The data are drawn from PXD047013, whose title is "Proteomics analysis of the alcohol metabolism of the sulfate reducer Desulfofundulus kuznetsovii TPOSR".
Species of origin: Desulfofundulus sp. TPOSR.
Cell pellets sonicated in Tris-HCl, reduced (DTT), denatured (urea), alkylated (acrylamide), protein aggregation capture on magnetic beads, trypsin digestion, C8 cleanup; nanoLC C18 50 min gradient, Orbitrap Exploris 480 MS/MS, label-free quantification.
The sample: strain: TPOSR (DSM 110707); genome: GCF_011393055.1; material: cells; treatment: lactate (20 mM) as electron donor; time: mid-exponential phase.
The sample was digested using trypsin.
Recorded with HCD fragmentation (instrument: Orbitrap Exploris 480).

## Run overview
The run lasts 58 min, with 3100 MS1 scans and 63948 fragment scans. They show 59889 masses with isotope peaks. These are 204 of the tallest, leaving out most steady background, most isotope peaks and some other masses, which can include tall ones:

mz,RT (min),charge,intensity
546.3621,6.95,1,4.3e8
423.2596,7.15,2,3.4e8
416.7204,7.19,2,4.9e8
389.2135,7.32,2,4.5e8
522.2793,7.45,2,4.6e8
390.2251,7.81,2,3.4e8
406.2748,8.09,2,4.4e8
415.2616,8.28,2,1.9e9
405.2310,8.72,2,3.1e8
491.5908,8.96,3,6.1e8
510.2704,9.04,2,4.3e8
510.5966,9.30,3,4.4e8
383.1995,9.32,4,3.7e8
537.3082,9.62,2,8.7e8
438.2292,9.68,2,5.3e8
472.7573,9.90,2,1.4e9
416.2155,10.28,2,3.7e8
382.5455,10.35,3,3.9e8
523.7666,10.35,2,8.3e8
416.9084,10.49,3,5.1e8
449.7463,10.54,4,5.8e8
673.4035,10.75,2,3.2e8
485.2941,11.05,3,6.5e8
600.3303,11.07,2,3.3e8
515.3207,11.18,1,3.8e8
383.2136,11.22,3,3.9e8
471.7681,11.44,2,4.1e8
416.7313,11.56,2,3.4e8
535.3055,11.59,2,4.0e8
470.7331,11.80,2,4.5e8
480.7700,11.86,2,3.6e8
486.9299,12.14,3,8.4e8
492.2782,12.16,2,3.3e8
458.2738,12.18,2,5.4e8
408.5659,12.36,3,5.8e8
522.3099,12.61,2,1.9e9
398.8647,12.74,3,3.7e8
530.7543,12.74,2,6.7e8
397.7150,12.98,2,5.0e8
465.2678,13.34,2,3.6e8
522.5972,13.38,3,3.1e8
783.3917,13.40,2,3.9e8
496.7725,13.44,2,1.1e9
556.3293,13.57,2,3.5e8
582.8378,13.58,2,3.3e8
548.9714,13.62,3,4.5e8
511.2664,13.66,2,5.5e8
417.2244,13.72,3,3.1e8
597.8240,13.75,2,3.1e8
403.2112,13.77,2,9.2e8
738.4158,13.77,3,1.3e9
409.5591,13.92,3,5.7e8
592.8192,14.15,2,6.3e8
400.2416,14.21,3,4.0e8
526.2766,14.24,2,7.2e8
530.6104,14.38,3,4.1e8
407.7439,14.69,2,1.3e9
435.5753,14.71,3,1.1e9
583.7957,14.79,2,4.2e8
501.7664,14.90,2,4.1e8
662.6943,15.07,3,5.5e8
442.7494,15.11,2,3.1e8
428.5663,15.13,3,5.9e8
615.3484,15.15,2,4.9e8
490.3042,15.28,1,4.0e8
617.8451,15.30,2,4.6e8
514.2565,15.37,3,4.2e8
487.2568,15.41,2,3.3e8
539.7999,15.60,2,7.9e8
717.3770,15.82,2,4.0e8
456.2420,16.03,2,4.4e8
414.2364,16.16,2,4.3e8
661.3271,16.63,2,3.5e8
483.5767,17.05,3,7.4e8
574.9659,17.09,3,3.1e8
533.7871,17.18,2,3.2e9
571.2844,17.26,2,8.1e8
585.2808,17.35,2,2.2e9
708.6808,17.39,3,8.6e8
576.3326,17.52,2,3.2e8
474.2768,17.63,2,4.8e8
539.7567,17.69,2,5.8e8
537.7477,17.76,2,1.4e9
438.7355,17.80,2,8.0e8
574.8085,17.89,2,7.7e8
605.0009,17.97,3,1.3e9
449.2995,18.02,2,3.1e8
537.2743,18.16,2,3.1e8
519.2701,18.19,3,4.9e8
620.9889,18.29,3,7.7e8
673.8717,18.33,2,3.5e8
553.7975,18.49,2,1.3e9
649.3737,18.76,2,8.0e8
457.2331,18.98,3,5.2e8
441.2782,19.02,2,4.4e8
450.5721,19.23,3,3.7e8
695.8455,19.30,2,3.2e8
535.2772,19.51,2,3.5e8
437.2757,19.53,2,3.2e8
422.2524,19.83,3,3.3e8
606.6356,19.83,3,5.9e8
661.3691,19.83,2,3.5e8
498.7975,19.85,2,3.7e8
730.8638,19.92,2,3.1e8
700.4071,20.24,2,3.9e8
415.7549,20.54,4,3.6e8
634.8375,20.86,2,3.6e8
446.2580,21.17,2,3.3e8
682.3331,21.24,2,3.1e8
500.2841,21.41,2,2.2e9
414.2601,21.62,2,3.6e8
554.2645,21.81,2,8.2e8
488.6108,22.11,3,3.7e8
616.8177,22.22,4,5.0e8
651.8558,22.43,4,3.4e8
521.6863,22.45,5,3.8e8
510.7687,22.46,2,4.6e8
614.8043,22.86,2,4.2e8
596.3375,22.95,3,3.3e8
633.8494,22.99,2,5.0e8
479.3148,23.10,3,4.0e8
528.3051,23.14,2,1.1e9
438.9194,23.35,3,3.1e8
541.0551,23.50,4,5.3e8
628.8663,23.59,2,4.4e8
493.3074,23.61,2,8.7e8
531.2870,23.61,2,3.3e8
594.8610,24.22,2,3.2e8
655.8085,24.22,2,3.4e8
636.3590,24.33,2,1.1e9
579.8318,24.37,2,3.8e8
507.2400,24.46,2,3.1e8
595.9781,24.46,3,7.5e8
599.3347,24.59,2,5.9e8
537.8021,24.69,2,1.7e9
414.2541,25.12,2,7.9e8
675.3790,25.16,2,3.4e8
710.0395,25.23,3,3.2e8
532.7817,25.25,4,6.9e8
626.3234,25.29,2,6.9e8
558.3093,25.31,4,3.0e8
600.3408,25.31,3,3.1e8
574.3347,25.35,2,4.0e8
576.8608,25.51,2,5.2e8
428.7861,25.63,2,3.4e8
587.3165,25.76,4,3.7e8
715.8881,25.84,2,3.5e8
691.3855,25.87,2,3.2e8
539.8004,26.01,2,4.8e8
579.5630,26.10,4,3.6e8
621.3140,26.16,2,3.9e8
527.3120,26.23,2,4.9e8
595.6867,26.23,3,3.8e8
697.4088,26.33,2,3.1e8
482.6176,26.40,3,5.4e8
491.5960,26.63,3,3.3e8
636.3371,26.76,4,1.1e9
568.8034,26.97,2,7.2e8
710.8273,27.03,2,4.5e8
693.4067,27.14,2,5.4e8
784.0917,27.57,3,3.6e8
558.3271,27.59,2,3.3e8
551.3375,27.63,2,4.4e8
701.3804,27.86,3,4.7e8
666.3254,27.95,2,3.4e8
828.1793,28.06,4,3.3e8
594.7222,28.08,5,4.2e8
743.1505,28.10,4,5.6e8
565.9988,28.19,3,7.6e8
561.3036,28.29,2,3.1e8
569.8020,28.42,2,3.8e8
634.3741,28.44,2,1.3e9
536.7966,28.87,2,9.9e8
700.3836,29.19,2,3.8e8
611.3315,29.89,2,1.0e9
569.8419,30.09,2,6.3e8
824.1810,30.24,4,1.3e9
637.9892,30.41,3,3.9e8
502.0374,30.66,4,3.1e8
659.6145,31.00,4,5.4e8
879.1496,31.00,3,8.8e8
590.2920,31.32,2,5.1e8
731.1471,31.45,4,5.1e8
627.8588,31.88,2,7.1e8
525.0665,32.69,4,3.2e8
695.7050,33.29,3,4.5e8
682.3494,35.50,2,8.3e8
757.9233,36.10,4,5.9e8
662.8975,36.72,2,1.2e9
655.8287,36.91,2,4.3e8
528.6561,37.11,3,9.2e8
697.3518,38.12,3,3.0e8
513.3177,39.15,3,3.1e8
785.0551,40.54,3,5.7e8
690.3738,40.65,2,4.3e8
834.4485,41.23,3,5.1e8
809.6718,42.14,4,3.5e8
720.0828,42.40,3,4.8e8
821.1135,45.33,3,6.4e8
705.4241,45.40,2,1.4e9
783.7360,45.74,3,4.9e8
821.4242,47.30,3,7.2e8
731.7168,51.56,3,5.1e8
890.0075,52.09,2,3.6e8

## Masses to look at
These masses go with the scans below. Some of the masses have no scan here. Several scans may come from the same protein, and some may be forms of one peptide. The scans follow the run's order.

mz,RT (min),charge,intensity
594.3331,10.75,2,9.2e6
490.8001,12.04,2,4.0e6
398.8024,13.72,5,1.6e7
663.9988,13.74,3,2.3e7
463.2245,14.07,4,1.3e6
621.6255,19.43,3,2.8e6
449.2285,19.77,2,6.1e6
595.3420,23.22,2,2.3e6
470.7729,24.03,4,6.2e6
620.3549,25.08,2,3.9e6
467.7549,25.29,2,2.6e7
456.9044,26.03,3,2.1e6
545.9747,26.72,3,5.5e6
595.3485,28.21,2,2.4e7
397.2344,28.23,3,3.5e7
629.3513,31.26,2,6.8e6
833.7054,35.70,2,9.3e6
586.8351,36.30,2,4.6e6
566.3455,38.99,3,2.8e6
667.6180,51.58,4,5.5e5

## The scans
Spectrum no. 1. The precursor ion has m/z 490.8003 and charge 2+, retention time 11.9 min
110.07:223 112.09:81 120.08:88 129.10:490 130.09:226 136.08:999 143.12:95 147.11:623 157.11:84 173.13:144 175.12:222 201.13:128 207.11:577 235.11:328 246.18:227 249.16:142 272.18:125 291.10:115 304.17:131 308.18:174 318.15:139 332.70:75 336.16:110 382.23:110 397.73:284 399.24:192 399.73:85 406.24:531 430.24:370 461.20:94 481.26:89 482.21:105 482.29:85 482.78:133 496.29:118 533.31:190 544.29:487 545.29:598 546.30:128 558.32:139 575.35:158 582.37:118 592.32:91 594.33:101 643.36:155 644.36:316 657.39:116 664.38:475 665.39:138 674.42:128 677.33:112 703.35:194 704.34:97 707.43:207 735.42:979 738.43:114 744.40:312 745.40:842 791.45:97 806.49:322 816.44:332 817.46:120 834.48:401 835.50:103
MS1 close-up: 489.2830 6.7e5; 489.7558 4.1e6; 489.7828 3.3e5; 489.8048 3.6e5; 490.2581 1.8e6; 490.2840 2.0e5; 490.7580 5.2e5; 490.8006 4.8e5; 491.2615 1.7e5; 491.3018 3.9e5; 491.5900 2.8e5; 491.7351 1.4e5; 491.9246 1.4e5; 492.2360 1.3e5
Peak annotations: 147.11 -> y1; 246.18 -> y2; 582.37 -> y6; 399.24 -> b3; 496.29 -> b4; 664.38 -> b6; 332.70 -> b6++; 735.42 -> b7; 834.48 -> b8; 129.10 -> y1-H2O; 130.09 -> y1-NH3; 806.49 -> y8-H2O; 817.46 -> b8-NH3; 707.43 -> a7; 482.29 -> precursor-NH3++; 112.09 -> immonium R-NH3
Plausible peptides:
#1 RIEPPAAVK: confident
Probably mixed in: YATVNPASR/2 at m/z 489.76, with 175.12 -> y1; 235.11 -> b2; 336.16 -> b3; 430.24 -> y4; 544.29 -> y5; 744.40 -> y7

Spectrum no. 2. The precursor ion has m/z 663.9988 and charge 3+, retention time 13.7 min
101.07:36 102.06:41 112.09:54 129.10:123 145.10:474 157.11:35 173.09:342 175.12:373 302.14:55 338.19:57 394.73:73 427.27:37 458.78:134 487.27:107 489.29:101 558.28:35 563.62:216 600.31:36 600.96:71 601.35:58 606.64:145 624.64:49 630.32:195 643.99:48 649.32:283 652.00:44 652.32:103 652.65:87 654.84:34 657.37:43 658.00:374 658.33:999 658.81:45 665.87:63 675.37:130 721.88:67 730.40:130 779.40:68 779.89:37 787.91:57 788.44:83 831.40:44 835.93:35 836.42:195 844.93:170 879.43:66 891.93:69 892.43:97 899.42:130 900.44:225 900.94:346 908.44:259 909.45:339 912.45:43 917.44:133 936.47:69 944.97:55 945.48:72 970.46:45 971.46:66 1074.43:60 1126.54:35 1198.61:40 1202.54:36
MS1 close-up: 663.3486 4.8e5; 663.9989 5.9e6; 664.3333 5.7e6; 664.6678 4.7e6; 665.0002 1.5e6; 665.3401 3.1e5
Peak annotations: 175.12 -> y1; 489.29 -> y4; 675.37 -> y5; 338.19 -> y5++; 394.73 -> y6++; 458.78 -> y7++; 601.35 -> y9++; 665.87 -> y10++; 730.40 -> y11++; 787.91 -> y12++; 844.93 -> y13++; 563.62 -> y13+++; 909.45 -> y14++; 606.64 -> y14+++; 944.97 -> y15++; 630.32 -> y15+++; 173.09 -> b2; 302.14 -> b3; 1074.43 -> b9; 1202.54 -> b10; 908.44 -> b15++; 157.11 -> y1-H2O; 721.88 -> y11-NH3++; 779.40 -> y12-NH3++; 835.93 -> y13-H2O++; 836.42 -> y13-NH3++; 900.44 -> y14-H2O++; 900.94 -> y14-NH3++; 145.10 -> a2; 658.00 -> precursor-H2O+++; 658.33 -> precursor-NH3+++; 102.06 -> immonium E; 112.09 -> immonium R-NH3; 945.48 -> y15++ iso1
Plausible peptides:
#1 TAENDEEREKLWSARR: confident

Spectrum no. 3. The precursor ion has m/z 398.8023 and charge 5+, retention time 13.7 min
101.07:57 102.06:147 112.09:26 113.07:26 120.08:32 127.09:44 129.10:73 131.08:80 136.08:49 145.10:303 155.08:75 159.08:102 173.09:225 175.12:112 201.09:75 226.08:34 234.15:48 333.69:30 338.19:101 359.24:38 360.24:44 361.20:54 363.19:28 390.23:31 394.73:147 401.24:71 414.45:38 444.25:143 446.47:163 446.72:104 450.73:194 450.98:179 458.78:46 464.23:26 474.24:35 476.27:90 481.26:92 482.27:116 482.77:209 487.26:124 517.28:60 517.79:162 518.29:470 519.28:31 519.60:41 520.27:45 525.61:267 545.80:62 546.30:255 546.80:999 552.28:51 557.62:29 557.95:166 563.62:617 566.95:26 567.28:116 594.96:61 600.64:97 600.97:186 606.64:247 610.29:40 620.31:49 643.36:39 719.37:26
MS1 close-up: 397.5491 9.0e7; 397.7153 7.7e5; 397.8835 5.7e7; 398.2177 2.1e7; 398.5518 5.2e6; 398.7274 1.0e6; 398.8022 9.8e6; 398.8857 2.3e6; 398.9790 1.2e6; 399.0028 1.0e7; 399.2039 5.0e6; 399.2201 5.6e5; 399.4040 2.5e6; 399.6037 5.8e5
Same neutral mass as scan 2, at another charge and at about the same time. Shared peaks include scan 2's b2, y1, y5++, y6++, y7++, y13+++ and y14+++.
Peak annotations: 175.12 -> y1; 338.19 -> y5++; 394.73 -> y6++; 458.78 -> y7++; 401.24 -> y9+++; 444.25 -> y10+++; 487.26 -> y11+++; 525.61 -> y12+++; 563.62 -> y13+++; 606.64 -> y14+++; 173.09 -> b2; 155.08 -> b2-H2O; 145.10 -> a2; 102.06 -> immonium E; 112.09 -> immonium R-NH3
Plausible peptides:
#1 TAENDEEREKLWSARR: confident
Probably mixed in: KFESAGVIESK/3 at m/z 398.89, with 234.15 -> y2; 363.19 -> y3; 476.27 -> y4; 620.31 -> b6; 719.37 -> b7

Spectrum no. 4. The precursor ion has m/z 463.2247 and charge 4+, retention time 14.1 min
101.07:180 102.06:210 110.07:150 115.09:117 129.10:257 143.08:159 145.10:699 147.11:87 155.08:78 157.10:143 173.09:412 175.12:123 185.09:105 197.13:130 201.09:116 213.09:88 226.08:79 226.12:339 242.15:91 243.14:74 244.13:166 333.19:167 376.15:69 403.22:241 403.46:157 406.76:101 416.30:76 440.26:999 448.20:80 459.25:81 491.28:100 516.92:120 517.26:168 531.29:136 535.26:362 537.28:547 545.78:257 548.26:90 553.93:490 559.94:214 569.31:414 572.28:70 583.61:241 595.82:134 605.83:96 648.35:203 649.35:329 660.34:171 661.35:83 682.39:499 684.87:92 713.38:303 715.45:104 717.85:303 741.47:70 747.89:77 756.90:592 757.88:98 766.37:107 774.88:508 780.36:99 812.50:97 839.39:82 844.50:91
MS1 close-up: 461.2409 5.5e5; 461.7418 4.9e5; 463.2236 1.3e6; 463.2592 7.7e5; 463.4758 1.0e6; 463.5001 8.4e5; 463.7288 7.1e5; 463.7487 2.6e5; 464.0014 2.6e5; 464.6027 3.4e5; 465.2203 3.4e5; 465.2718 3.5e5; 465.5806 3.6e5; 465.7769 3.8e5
Against scan 2, the neutral mass is about 140.10 Da lighter. The peaks in common include scan 2's b2 and y1. Shifted by that mass, divided by the ion's charge: scan 2's y5 to 535.26 (y4 here), y9++ to 531.29 (y8++ here), y10++ to 595.82 (y9++ here), y11++ to 660.34 (y10++ here), y12++ to 717.85 (y11++ here).
Peak annotations: 175.12 -> y1; 333.19 -> y3; 535.26 -> y4; 648.35 -> y5; 531.29 -> y8++; 595.82 -> y9++; 660.34 -> y10++; 717.85 -> y11++; 774.88 -> y12++; 516.92 -> y12+++; 839.39 -> y13++; 559.94 -> y13+++; 583.61 -> y14+++; 173.09 -> b2; 517.26 -> y4-H2O; 766.37 -> y12-NH3++; 155.08 -> b2-H2O; 145.10 -> a2; 102.06 -> immonium E
Plausible peptides:
#1 TAENDEEREKLW(+15.99)SAR: probable

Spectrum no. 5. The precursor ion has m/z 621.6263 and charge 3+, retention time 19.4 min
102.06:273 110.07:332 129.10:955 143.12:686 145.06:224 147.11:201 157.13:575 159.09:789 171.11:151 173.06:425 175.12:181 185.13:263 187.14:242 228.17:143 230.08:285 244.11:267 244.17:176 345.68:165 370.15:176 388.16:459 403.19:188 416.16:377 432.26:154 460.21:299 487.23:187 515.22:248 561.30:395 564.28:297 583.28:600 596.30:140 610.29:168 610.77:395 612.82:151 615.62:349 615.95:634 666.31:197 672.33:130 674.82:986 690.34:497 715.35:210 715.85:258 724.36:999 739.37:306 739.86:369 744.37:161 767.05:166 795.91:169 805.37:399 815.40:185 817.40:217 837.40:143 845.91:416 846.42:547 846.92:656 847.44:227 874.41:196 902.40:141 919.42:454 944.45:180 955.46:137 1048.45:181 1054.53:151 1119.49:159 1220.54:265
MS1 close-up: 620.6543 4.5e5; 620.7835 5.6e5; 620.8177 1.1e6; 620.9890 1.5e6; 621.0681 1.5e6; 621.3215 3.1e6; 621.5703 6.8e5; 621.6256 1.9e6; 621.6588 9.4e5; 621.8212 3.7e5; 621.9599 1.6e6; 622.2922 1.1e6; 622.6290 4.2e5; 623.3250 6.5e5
Peak annotations: 147.11 -> y1; 432.26 -> y3; 561.30 -> y4; 690.34 -> y5; 345.68 -> y5++; 805.37 -> y6; 403.19 -> y6++; 919.42 -> y7; 460.21 -> y7++; 1048.45 -> y8; 1119.49 -> y9; 1220.54 -> y10; 610.77 -> y10++; 674.82 -> y11++; 724.36 -> y12++; 817.40 -> y13++; 845.91 -> y14++; 564.28 -> y14+++; 874.41 -> y15++; 583.28 -> y15+++; 173.06 -> b2; 230.08 -> b3; 416.16 -> b4; 515.22 -> b5; 744.37 -> b7; 815.40 -> b8; 944.45 -> b9; 129.10 -> y1-H2O; 672.33 -> y5-H2O; 902.40 -> y7-NH3; 666.31 -> y11-NH3++; 715.35 -> y12-H2O++; 715.85 -> y12-NH3++; 837.40 -> y14-NH3++; 145.06 -> a2; 388.16 -> a4; 487.23 -> a5; 615.62 -> precursor-H2O+++; 615.95 -> precursor-NH3+++; 228.17 -> int(VK); 244.11 -> int(GW); 102.06 -> immonium E; 159.09 -> immonium W; 846.42 -> y14++ iso1; 846.92 -> y14++ iso2
Plausible peptides:
#1 N(+0.98)GGWVKTAENDEEREK: confident

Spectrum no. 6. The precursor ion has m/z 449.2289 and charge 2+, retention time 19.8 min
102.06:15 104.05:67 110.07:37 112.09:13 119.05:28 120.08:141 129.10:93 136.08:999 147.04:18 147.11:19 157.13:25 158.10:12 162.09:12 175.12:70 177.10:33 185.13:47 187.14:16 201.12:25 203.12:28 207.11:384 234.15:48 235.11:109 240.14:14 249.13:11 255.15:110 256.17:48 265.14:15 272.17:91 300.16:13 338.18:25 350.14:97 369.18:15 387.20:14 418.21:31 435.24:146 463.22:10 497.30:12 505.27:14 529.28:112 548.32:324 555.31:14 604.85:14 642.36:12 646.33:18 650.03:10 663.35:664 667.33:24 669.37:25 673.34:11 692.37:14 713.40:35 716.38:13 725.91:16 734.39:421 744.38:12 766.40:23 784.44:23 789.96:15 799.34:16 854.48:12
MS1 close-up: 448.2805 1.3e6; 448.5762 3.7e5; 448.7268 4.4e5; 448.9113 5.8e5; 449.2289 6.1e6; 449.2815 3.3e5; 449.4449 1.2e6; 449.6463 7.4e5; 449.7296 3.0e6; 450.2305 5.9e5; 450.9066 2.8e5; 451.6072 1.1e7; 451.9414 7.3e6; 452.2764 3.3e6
Peak annotations: 175.12 -> y1; 272.17 -> y2; 435.24 -> y3; 548.32 -> y4; 663.35 -> y5; 734.39 -> y6; 235.11 -> b2; 350.14 -> b3; 463.22 -> b4; 255.15 -> y2-NH3; 418.21 -> y3-NH3; 716.38 -> y6-H2O; 207.11 -> a2; 300.16 -> int(ADL); 112.09 -> immonium R-NH3; 136.08 -> immonium Y
Plausible peptides:
#1 YADLYPR: confident

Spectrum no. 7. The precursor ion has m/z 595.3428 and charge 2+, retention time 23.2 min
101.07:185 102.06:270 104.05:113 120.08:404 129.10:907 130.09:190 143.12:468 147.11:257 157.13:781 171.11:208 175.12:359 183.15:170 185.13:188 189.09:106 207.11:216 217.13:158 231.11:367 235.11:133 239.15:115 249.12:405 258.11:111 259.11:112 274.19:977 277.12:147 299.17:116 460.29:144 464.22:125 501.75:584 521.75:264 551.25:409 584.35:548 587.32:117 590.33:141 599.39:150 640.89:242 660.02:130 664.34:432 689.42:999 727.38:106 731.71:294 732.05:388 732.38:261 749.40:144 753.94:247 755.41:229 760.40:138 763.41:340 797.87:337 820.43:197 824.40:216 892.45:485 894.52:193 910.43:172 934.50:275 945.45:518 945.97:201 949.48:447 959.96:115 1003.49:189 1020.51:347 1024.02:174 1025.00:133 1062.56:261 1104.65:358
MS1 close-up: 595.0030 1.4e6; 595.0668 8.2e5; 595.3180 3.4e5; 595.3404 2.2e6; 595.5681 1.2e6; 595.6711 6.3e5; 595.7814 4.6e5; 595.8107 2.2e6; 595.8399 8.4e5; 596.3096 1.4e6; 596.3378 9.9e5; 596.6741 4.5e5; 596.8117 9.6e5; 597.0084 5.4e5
Peak annotations: 175.12 -> y1; 934.50 -> y8; 755.41 -> b7; 239.15 -> b2-NH3; 102.06 -> immonium E; 120.08 -> immonium F
Plausible peptides:
#1 VRAAVEEIFR: possible

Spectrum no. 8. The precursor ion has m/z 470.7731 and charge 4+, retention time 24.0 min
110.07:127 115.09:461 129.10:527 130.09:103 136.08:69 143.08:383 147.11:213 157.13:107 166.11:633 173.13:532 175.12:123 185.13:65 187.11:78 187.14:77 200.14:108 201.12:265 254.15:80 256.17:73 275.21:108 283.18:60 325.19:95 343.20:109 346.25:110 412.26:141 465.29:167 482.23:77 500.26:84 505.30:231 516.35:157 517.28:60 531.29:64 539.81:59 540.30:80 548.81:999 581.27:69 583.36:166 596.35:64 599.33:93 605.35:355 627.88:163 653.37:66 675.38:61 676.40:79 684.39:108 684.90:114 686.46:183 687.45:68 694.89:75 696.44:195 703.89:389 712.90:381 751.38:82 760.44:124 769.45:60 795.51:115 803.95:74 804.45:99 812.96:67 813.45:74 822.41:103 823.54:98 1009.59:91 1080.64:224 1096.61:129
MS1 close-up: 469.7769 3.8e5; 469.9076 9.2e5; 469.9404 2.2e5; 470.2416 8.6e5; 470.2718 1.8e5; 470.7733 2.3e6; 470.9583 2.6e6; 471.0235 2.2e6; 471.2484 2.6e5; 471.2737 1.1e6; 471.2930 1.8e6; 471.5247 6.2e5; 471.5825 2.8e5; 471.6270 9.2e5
Peak annotations: 147.11 -> y1; 275.21 -> y2; 346.25 -> y3; 516.35 -> y5; 686.46 -> y7; 412.26 -> y8++; 1009.59 -> y10; 505.30 -> y10++; 1096.61 -> y11; 548.81 -> y11++; 605.35 -> y12++; 684.39 -> y14++; 712.90 -> y15++; 769.45 -> y16++; 812.96 -> y17++; 143.08 -> b2; 256.17 -> b3; 343.20 -> b4; 129.10 -> y1-H2O; 130.09 -> y1-NH3; 539.81 -> y11-H2O++; 540.30 -> y11-NH3++; 596.35 -> y12-H2O++; 675.38 -> y14-H2O++; 703.89 -> y15-H2O++; 760.44 -> y16-H2O++; 803.95 -> y17-H2O++; 325.19 -> b4-H2O; 653.37 -> b8-H2O; 115.09 -> a2; 157.13 -> int(AL-CO); 173.13 -> int(LS-CO); 185.13 -> int(AL); 200.14 -> int(AK); 201.12 -> int(LS); 110.07 -> immonium H; 804.45 -> y17-H2O++ iso1; 813.45 -> y17++ iso1
Plausible peptides:
#1 AALSLGGTLSGEHGIGIAKK: confident
Probably mixed in: RLEALLVVADRR/3 at m/z 470.96, with 175.12 -> y1; 517.28 -> y4; 583.36 -> b5; 696.44 -> b6; 795.51 -> b7; 1080.64 -> b10

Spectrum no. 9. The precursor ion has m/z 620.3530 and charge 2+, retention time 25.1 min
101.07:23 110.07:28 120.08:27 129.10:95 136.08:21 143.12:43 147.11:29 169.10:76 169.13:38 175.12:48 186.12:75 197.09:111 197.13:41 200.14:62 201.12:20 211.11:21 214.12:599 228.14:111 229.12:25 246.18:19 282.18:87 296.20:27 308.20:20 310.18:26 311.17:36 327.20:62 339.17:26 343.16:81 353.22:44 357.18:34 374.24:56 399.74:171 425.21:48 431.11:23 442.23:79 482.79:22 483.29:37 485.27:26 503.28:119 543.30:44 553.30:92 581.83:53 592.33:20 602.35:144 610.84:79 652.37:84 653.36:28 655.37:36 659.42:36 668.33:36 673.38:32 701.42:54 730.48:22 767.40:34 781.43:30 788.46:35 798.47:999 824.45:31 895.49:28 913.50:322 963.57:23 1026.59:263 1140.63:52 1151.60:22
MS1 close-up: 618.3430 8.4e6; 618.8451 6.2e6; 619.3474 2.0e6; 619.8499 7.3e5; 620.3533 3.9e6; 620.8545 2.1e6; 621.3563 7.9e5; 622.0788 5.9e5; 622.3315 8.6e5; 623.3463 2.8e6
Peak annotations: 147.11 -> y1; 246.18 -> y2; 374.24 -> y3; 503.28 -> y4; 602.35 -> y5; 701.42 -> y6; 798.47 -> y7; 399.74 -> y7++; 913.50 -> y8; 1026.59 -> y9; 1140.63 -> y10; 214.12 -> b2; 327.20 -> b3; 442.23 -> b4; 129.10 -> y1-H2O; 485.27 -> y4-H2O; 895.49 -> y8-H2O; 197.09 -> b2-NH3; 310.18 -> b3-NH3; 425.21 -> b4-NH3; 186.12 -> a2; 169.13 -> int(PV-CO); 197.13 -> int(PV); 200.14 -> int(NL-CO); 201.12 -> int(LD-CO); 228.14 -> int(NL); 229.12 -> int(LD); 296.20 -> int(PVV); 339.17 -> int(VEQ-H2O); 343.16 -> int(NLD); 357.18 -> int(VEQ); 553.30 -> int(PVVEQ); 652.37 -> int(PVVEQV); 101.07 -> immonium Q
Plausible peptides:
#1 VNLDPVVEQVK: confident

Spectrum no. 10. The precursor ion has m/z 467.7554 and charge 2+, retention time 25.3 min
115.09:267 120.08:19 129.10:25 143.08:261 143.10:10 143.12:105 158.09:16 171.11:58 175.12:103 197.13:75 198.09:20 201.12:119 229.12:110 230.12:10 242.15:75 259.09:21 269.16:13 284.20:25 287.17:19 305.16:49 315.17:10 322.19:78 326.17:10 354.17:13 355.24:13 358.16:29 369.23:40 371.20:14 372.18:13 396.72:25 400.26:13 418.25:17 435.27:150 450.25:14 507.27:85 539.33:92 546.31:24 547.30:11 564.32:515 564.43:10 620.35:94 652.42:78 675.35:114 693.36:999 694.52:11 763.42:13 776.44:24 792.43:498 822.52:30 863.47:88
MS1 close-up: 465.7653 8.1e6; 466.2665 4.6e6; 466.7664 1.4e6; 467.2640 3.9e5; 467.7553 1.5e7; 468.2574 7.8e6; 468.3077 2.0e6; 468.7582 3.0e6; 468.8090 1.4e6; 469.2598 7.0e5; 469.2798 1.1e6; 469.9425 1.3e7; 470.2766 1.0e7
Peak annotations: 175.12 -> y1; 322.19 -> y2; 435.27 -> y3; 564.32 -> y4; 693.36 -> y5; 792.43 -> y6; 396.72 -> y6++; 863.47 -> y7; 143.08 -> b2; 242.15 -> b3; 371.20 -> b4; 158.09 -> y1-NH3; 305.16 -> y2-NH3; 418.25 -> y3-NH3; 546.31 -> y4-H2O; 675.35 -> y5-H2O; 115.09 -> a2; 201.12 -> int(VE-CO); 229.12 -> int(VE); 259.09 -> int(EE); 354.17 -> int(EEI-H2O); 358.16 -> int(VEE); 372.18 -> int(EEI); 120.08 -> immonium F
Plausible peptides:
#1 AAVEEIFR: confident
Probably mixed in: IGIIAVPPR/2 at m/z 468.31, with 171.11 -> b2; 284.20 -> b3; 369.23 -> y3; 539.33 -> y5; 652.42 -> y6; 822.52 -> y8

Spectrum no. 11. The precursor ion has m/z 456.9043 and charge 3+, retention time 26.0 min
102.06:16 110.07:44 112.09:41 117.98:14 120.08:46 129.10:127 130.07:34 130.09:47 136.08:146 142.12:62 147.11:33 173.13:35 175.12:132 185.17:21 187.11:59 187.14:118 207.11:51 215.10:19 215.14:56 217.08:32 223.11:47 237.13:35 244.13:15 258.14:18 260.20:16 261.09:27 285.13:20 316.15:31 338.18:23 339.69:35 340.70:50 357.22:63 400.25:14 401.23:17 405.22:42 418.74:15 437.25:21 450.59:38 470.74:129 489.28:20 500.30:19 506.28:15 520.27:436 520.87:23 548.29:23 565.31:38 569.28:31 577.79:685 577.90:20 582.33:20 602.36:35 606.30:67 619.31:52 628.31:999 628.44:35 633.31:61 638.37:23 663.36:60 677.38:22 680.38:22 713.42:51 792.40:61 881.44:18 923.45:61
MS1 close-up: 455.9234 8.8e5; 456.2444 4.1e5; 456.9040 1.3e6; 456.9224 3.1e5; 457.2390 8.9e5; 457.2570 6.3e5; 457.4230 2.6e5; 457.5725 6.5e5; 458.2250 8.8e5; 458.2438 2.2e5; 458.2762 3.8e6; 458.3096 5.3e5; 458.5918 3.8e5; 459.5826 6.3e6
Peak annotations: 175.12 -> y1; 680.38 -> y5; 340.70 -> y5++; 405.22 -> y6++; 470.74 -> y7++; 520.27 -> y8++; 577.79 -> y9++; 628.31 -> y10++; 215.14 -> b2; 401.23 -> y3-NH3; 500.30 -> y4-NH3; 663.36 -> y5-NH3; 792.40 -> y6-NH3; 923.45 -> y7-NH3; 569.28 -> y9-NH3++; 619.31 -> y10-H2O++; 187.14 -> a2; 187.11 -> int(VS); 215.10 -> int(DV); 217.08 -> int(TD); 261.09 -> int(ME); 316.15 -> int(TDV); 102.06 -> immonium E; 112.09 -> immonium R-NH3; 136.08 -> immonium Y
Plausible peptides:
#1 ITDVMEYVSRR: confident

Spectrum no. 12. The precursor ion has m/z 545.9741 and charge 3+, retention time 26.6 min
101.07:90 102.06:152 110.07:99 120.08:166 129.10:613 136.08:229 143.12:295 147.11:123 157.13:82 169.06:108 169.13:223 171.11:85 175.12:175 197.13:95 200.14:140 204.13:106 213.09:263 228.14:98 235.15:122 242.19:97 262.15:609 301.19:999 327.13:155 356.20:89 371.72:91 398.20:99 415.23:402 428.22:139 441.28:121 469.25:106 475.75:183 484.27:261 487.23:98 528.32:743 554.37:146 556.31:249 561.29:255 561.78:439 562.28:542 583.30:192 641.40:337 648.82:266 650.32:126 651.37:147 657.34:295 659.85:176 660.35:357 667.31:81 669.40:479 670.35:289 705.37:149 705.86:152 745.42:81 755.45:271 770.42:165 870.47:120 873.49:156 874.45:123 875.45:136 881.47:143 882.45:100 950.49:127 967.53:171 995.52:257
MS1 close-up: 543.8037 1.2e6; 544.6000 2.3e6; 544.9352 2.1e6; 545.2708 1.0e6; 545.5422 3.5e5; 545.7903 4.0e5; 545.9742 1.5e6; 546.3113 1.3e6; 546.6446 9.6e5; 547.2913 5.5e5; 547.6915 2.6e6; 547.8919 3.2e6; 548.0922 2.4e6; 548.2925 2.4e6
Peak annotations: 147.11 -> y1; 204.13 -> y2; 301.19 -> y3; 415.23 -> y4; 528.32 -> y5; 641.40 -> y6; 755.45 -> y7; 870.47 -> y8; 967.53 -> y9; 484.27 -> y9++; 242.19 -> b2; 441.28 -> b4; 554.37 -> b5; 669.40 -> b6; 881.47 -> b8; 995.52 -> b9; 745.42 -> b14++; 129.10 -> y1-H2O; 398.20 -> y4-NH3; 950.49 -> y9-NH3; 475.75 -> y9-NH3++; 659.85 -> b12-NH3++; 327.13 -> int(PDN); 428.22 -> int(QALD); 101.07 -> immonium Q
Plausible peptides:
#1 IKQALDPDNLLNPGK: confident

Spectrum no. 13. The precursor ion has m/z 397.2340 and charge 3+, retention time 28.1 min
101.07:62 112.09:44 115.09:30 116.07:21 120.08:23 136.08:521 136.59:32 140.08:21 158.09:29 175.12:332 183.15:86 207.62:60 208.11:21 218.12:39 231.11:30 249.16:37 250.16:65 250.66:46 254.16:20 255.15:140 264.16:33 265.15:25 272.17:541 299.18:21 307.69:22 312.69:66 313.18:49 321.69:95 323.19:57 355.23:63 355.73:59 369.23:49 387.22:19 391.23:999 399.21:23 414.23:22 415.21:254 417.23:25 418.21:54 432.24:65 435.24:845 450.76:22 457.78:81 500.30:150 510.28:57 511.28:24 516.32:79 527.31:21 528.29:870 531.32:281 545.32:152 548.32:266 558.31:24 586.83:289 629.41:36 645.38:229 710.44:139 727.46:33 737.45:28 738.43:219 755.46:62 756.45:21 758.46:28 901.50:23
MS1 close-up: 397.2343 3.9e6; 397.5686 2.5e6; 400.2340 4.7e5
Peak annotations: 175.12 -> y1; 272.17 -> y2; 136.59 -> y2++; 435.24 -> y3; 218.12 -> y3++; 548.32 -> y4; 645.38 -> y5; 323.19 -> y5++; 758.46 -> y6; 457.78 -> y7++; 531.32 -> y8++; 432.24 -> b3; 545.32 -> b4; 321.69 -> b5++; 755.46 -> b6; 158.09 -> y1-NH3; 254.16 -> y2-H2O; 255.15 -> y2-NH3; 417.23 -> y3-H2O; 418.21 -> y3-NH3; 414.23 -> b3-H2O; 415.21 -> b3-NH3; 207.62 -> b3-H2O++; 208.11 -> b3-NH3++; 527.31 -> b4-H2O; 528.29 -> b4-NH3; 264.16 -> b4-H2O++; 312.69 -> b5-H2O++; 737.45 -> b6-H2O; 738.43 -> b6-NH3; 369.23 -> b6-H2O++; 901.50 -> b7-NH3; 450.76 -> b7-H2O++; 101.07 -> a1; 727.46 -> a6; 391.23 -> precursor-H2O+++; 112.09 -> immonium R-NH3; 120.08 -> immonium F; 136.08 -> immonium Y
Plausible peptides:
#1 QFRLPIYPR: confident

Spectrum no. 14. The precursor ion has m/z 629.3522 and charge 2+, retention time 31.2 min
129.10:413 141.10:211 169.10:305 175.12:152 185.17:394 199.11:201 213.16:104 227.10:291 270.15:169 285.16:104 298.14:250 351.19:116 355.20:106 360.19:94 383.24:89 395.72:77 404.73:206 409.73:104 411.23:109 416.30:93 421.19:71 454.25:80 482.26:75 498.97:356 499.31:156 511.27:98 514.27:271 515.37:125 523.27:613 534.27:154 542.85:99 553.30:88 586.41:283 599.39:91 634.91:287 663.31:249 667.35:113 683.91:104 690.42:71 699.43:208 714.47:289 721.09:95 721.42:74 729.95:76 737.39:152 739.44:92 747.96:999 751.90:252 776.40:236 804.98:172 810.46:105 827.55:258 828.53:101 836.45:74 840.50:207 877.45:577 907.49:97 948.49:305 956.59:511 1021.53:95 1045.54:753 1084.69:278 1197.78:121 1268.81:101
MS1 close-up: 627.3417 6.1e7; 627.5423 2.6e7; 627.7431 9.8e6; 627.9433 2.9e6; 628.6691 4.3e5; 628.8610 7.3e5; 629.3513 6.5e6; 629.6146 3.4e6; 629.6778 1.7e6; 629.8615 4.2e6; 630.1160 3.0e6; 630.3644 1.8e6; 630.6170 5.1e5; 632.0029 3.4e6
Peak annotations: 175.12 -> y1; 421.19 -> y3; 534.27 -> y4; 663.31 -> y5; 776.40 -> y6; 877.45 -> y7; 948.49 -> y8; 1045.54 -> y9; 523.27 -> y9++; 213.16 -> b2; 514.27 -> y9-H2O++; 185.17 -> a2; 270.15 -> int(PAT)
Plausible peptides:
#1 VIPATLEIMDR: confident

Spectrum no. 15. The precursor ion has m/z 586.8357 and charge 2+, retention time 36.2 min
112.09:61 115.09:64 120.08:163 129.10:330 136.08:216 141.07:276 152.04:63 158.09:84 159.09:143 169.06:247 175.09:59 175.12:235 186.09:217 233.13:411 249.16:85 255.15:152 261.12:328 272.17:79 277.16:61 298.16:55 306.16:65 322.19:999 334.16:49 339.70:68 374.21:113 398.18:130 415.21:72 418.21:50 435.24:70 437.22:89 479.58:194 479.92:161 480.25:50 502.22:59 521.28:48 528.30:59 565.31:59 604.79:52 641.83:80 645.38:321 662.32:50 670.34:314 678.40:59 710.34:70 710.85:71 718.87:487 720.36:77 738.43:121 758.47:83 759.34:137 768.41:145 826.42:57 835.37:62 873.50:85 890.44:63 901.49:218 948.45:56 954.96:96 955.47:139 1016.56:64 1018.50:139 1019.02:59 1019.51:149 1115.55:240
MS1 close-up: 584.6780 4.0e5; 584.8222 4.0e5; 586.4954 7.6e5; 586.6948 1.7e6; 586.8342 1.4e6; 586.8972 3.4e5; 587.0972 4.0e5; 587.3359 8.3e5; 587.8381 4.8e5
Against scan 13, this peptide measures about 17.02 Da lighter. Shared peaks include scan 13's y1, y2, y3, y5 and y6. Shifted by that mass: that scan's b3 to 415.21, b4 to 528.30, b6 to 738.43.
Peak annotations: 175.12 -> y1; 272.17 -> y2; 435.24 -> y3; 645.38 -> y5; 758.47 -> y6; 415.21 -> b3; 528.30 -> b4; 738.43 -> b6; 901.49 -> b7; 158.09 -> y1-NH3; 255.15 -> y2-NH3; 418.21 -> y3-NH3; 398.18 -> b3-NH3; 873.50 -> a7; 374.21 -> int(PIY); 112.09 -> immonium R-NH3; 120.08 -> immonium F; 136.08 -> immonium Y
Plausible peptides:
#1 (-17.03)-QFRLPIYPR: confident

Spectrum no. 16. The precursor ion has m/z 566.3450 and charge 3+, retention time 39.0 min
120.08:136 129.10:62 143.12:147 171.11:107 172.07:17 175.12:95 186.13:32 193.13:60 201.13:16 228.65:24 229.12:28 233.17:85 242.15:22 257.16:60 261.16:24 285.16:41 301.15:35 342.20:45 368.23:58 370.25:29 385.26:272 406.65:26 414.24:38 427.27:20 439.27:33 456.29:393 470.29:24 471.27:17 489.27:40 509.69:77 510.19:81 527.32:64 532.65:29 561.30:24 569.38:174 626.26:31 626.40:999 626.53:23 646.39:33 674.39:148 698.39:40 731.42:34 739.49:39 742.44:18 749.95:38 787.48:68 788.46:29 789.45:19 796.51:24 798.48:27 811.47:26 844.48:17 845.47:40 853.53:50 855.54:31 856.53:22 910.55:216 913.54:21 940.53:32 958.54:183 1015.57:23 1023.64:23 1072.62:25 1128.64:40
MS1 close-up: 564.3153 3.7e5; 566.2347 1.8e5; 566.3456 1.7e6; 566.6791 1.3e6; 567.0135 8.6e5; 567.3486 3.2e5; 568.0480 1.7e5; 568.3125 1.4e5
Peak annotations: 175.12 -> y1; 385.26 -> y3; 193.13 -> y3++; 456.29 -> y4; 228.65 -> y4++; 569.38 -> y5; 626.40 -> y6; 739.49 -> y7; 370.25 -> y7++; 796.51 -> y8; 853.53 -> y9; 427.27 -> y9++; 910.55 -> y10; 1023.64 -> y11; 186.13 -> b2; 301.15 -> b3; 414.24 -> b4; 527.32 -> b5; 674.39 -> b6; 787.48 -> b7; 958.54 -> b10; 1128.64 -> b12; 368.23 -> y3-NH3; 439.27 -> y4-NH3; 940.53 -> b10-H2O; 646.39 -> a6; 143.12 -> int(IG-CO); 171.11 -> int(IG); 172.07 -> int(GGG); 201.13 -> int(DL-CO); 229.12 -> int(DL); 233.17 -> int(LF-CO); 242.15 -> int(GLA); 261.16 -> int(LF); 285.16 -> int(IGGG); 342.20 -> int(DLL); 489.27 -> int(DLLF); 120.08 -> immonium F
Plausible peptides:
#1 GKDLLFIGGGIGLAPLR: confident

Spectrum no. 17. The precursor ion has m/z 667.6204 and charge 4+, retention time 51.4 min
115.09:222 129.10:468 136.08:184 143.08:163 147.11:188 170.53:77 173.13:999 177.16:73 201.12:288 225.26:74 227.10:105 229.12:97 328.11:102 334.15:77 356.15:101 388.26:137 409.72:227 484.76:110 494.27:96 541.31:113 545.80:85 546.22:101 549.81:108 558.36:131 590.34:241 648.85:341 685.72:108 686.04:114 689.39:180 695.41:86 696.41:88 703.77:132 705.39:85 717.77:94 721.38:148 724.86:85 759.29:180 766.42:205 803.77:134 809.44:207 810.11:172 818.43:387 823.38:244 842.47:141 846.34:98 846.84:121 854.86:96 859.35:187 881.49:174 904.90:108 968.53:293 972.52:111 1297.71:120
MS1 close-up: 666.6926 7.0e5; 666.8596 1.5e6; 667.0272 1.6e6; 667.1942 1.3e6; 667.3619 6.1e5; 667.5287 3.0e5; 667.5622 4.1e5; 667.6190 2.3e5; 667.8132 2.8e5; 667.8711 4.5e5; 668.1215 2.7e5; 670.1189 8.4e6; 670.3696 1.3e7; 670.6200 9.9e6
Peak annotations: 147.11 -> y1; 388.26 -> y4; 558.36 -> y6; 881.49 -> y9; 968.53 -> y10; 484.76 -> y10++; 541.31 -> y11++; 648.85 -> y14++; 705.39 -> y15++; 685.72 -> y21+++; 766.42 -> y23+++; 809.44 -> y24+++; 842.47 -> y25+++; 143.08 -> b2; 494.27 -> b9++; 129.10 -> y1-H2O; 201.12 -> y2-NH3; 115.09 -> a2
Plausible peptides:
#1 AAVEEIFRAALSLGGTLSGEHGIGIAK: confident

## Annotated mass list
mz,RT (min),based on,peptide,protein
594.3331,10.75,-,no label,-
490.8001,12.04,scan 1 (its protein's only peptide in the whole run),RIEPPAAVK,Flagellar protein FlaG (A0A6N7INA0) (rests on one peptide)
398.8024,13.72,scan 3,TAENDEEREKLWSARR,Glycolate oxidase (A0A1M6KQQ4)
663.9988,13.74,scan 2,TAENDEEREKLWSARR,Glycolate oxidase (A0A1M6KQQ4)
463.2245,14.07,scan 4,TAENDEEREKLW(+15.99)SAR,Glycolate oxidase (A0A1M6KQQ4)
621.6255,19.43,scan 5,N(+0.98)GGWVKTAENDEEREK,Glycolate oxidase (A0A1M6KQQ4)
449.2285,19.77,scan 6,YADLYPR,Polymerase beta nucleotidyltransferase domain-containing protein (A0A6N7IMW2)
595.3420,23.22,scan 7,VRAAVEEIFR (uncertain),"Glycolate oxidase (A0A1M6KQQ4), if the peptide is right"
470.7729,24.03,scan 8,AALSLGGTLSGEHGIGIAKK,Glycolate oxidase (A0A1M6KQQ4)
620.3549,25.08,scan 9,VNLDPVVEQVK,Polymerase beta nucleotidyltransferase domain-containing protein (A0A6N7IMW2)
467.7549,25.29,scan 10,AAVEEIFR,Glycolate oxidase (A0A1M6KQQ4)
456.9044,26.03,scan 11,ITDVMEYVSRR,Polymerase beta nucleotidyltransferase domain-containing protein (A0A6N7IMW2)
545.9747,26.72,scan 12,IKQALDPDNLLNPGK,Glycolate oxidase (A0A1M6KQQ4)
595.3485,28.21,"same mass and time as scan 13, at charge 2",QFRLPIYPR,Glycolate oxidase (A0A1M6KQQ4)
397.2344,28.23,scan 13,QFRLPIYPR,Glycolate oxidase (A0A1M6KQQ4)
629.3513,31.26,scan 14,VIPATLEIMDR,Glycolate oxidase (A0A1M6KQQ4)
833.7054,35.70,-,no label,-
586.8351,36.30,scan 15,(-17.03)-QFRLPIYPR,Glycolate oxidase (A0A1M6KQQ4)
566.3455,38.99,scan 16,GKDLLFIGGGIGLAPLR,Hydrogenase (A0A6N7ITF9)
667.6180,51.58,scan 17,AAVEEIFRAALSLGGTLSGEHGIGIAK,Glycolate oxidase (A0A1M6KQQ4)

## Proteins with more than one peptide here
- Scans 2, 3, 4, 5, 8, 10, 12, 13, 14, 15 and 17: 9 peptides of Glycolate oxidase (SAMN02745219_02946, A0A1M6KQQ4, Desulfofundulus thermosubterraneus). These scans cover residues 63-71, 246-256, 303-324, 397-424 and 442-456 of its 461 residues. Scan 7 may belong here too.
- Scans 6, 9 and 11: 3 peptides of Polymerase beta nucleotidyltransferase domain-containing protein (GFC01_03400, A0A6N7IMW2, Desulfofundulus thermobenzoicus). These scans cover residues 7-17 and 112-129 of its 148 residues.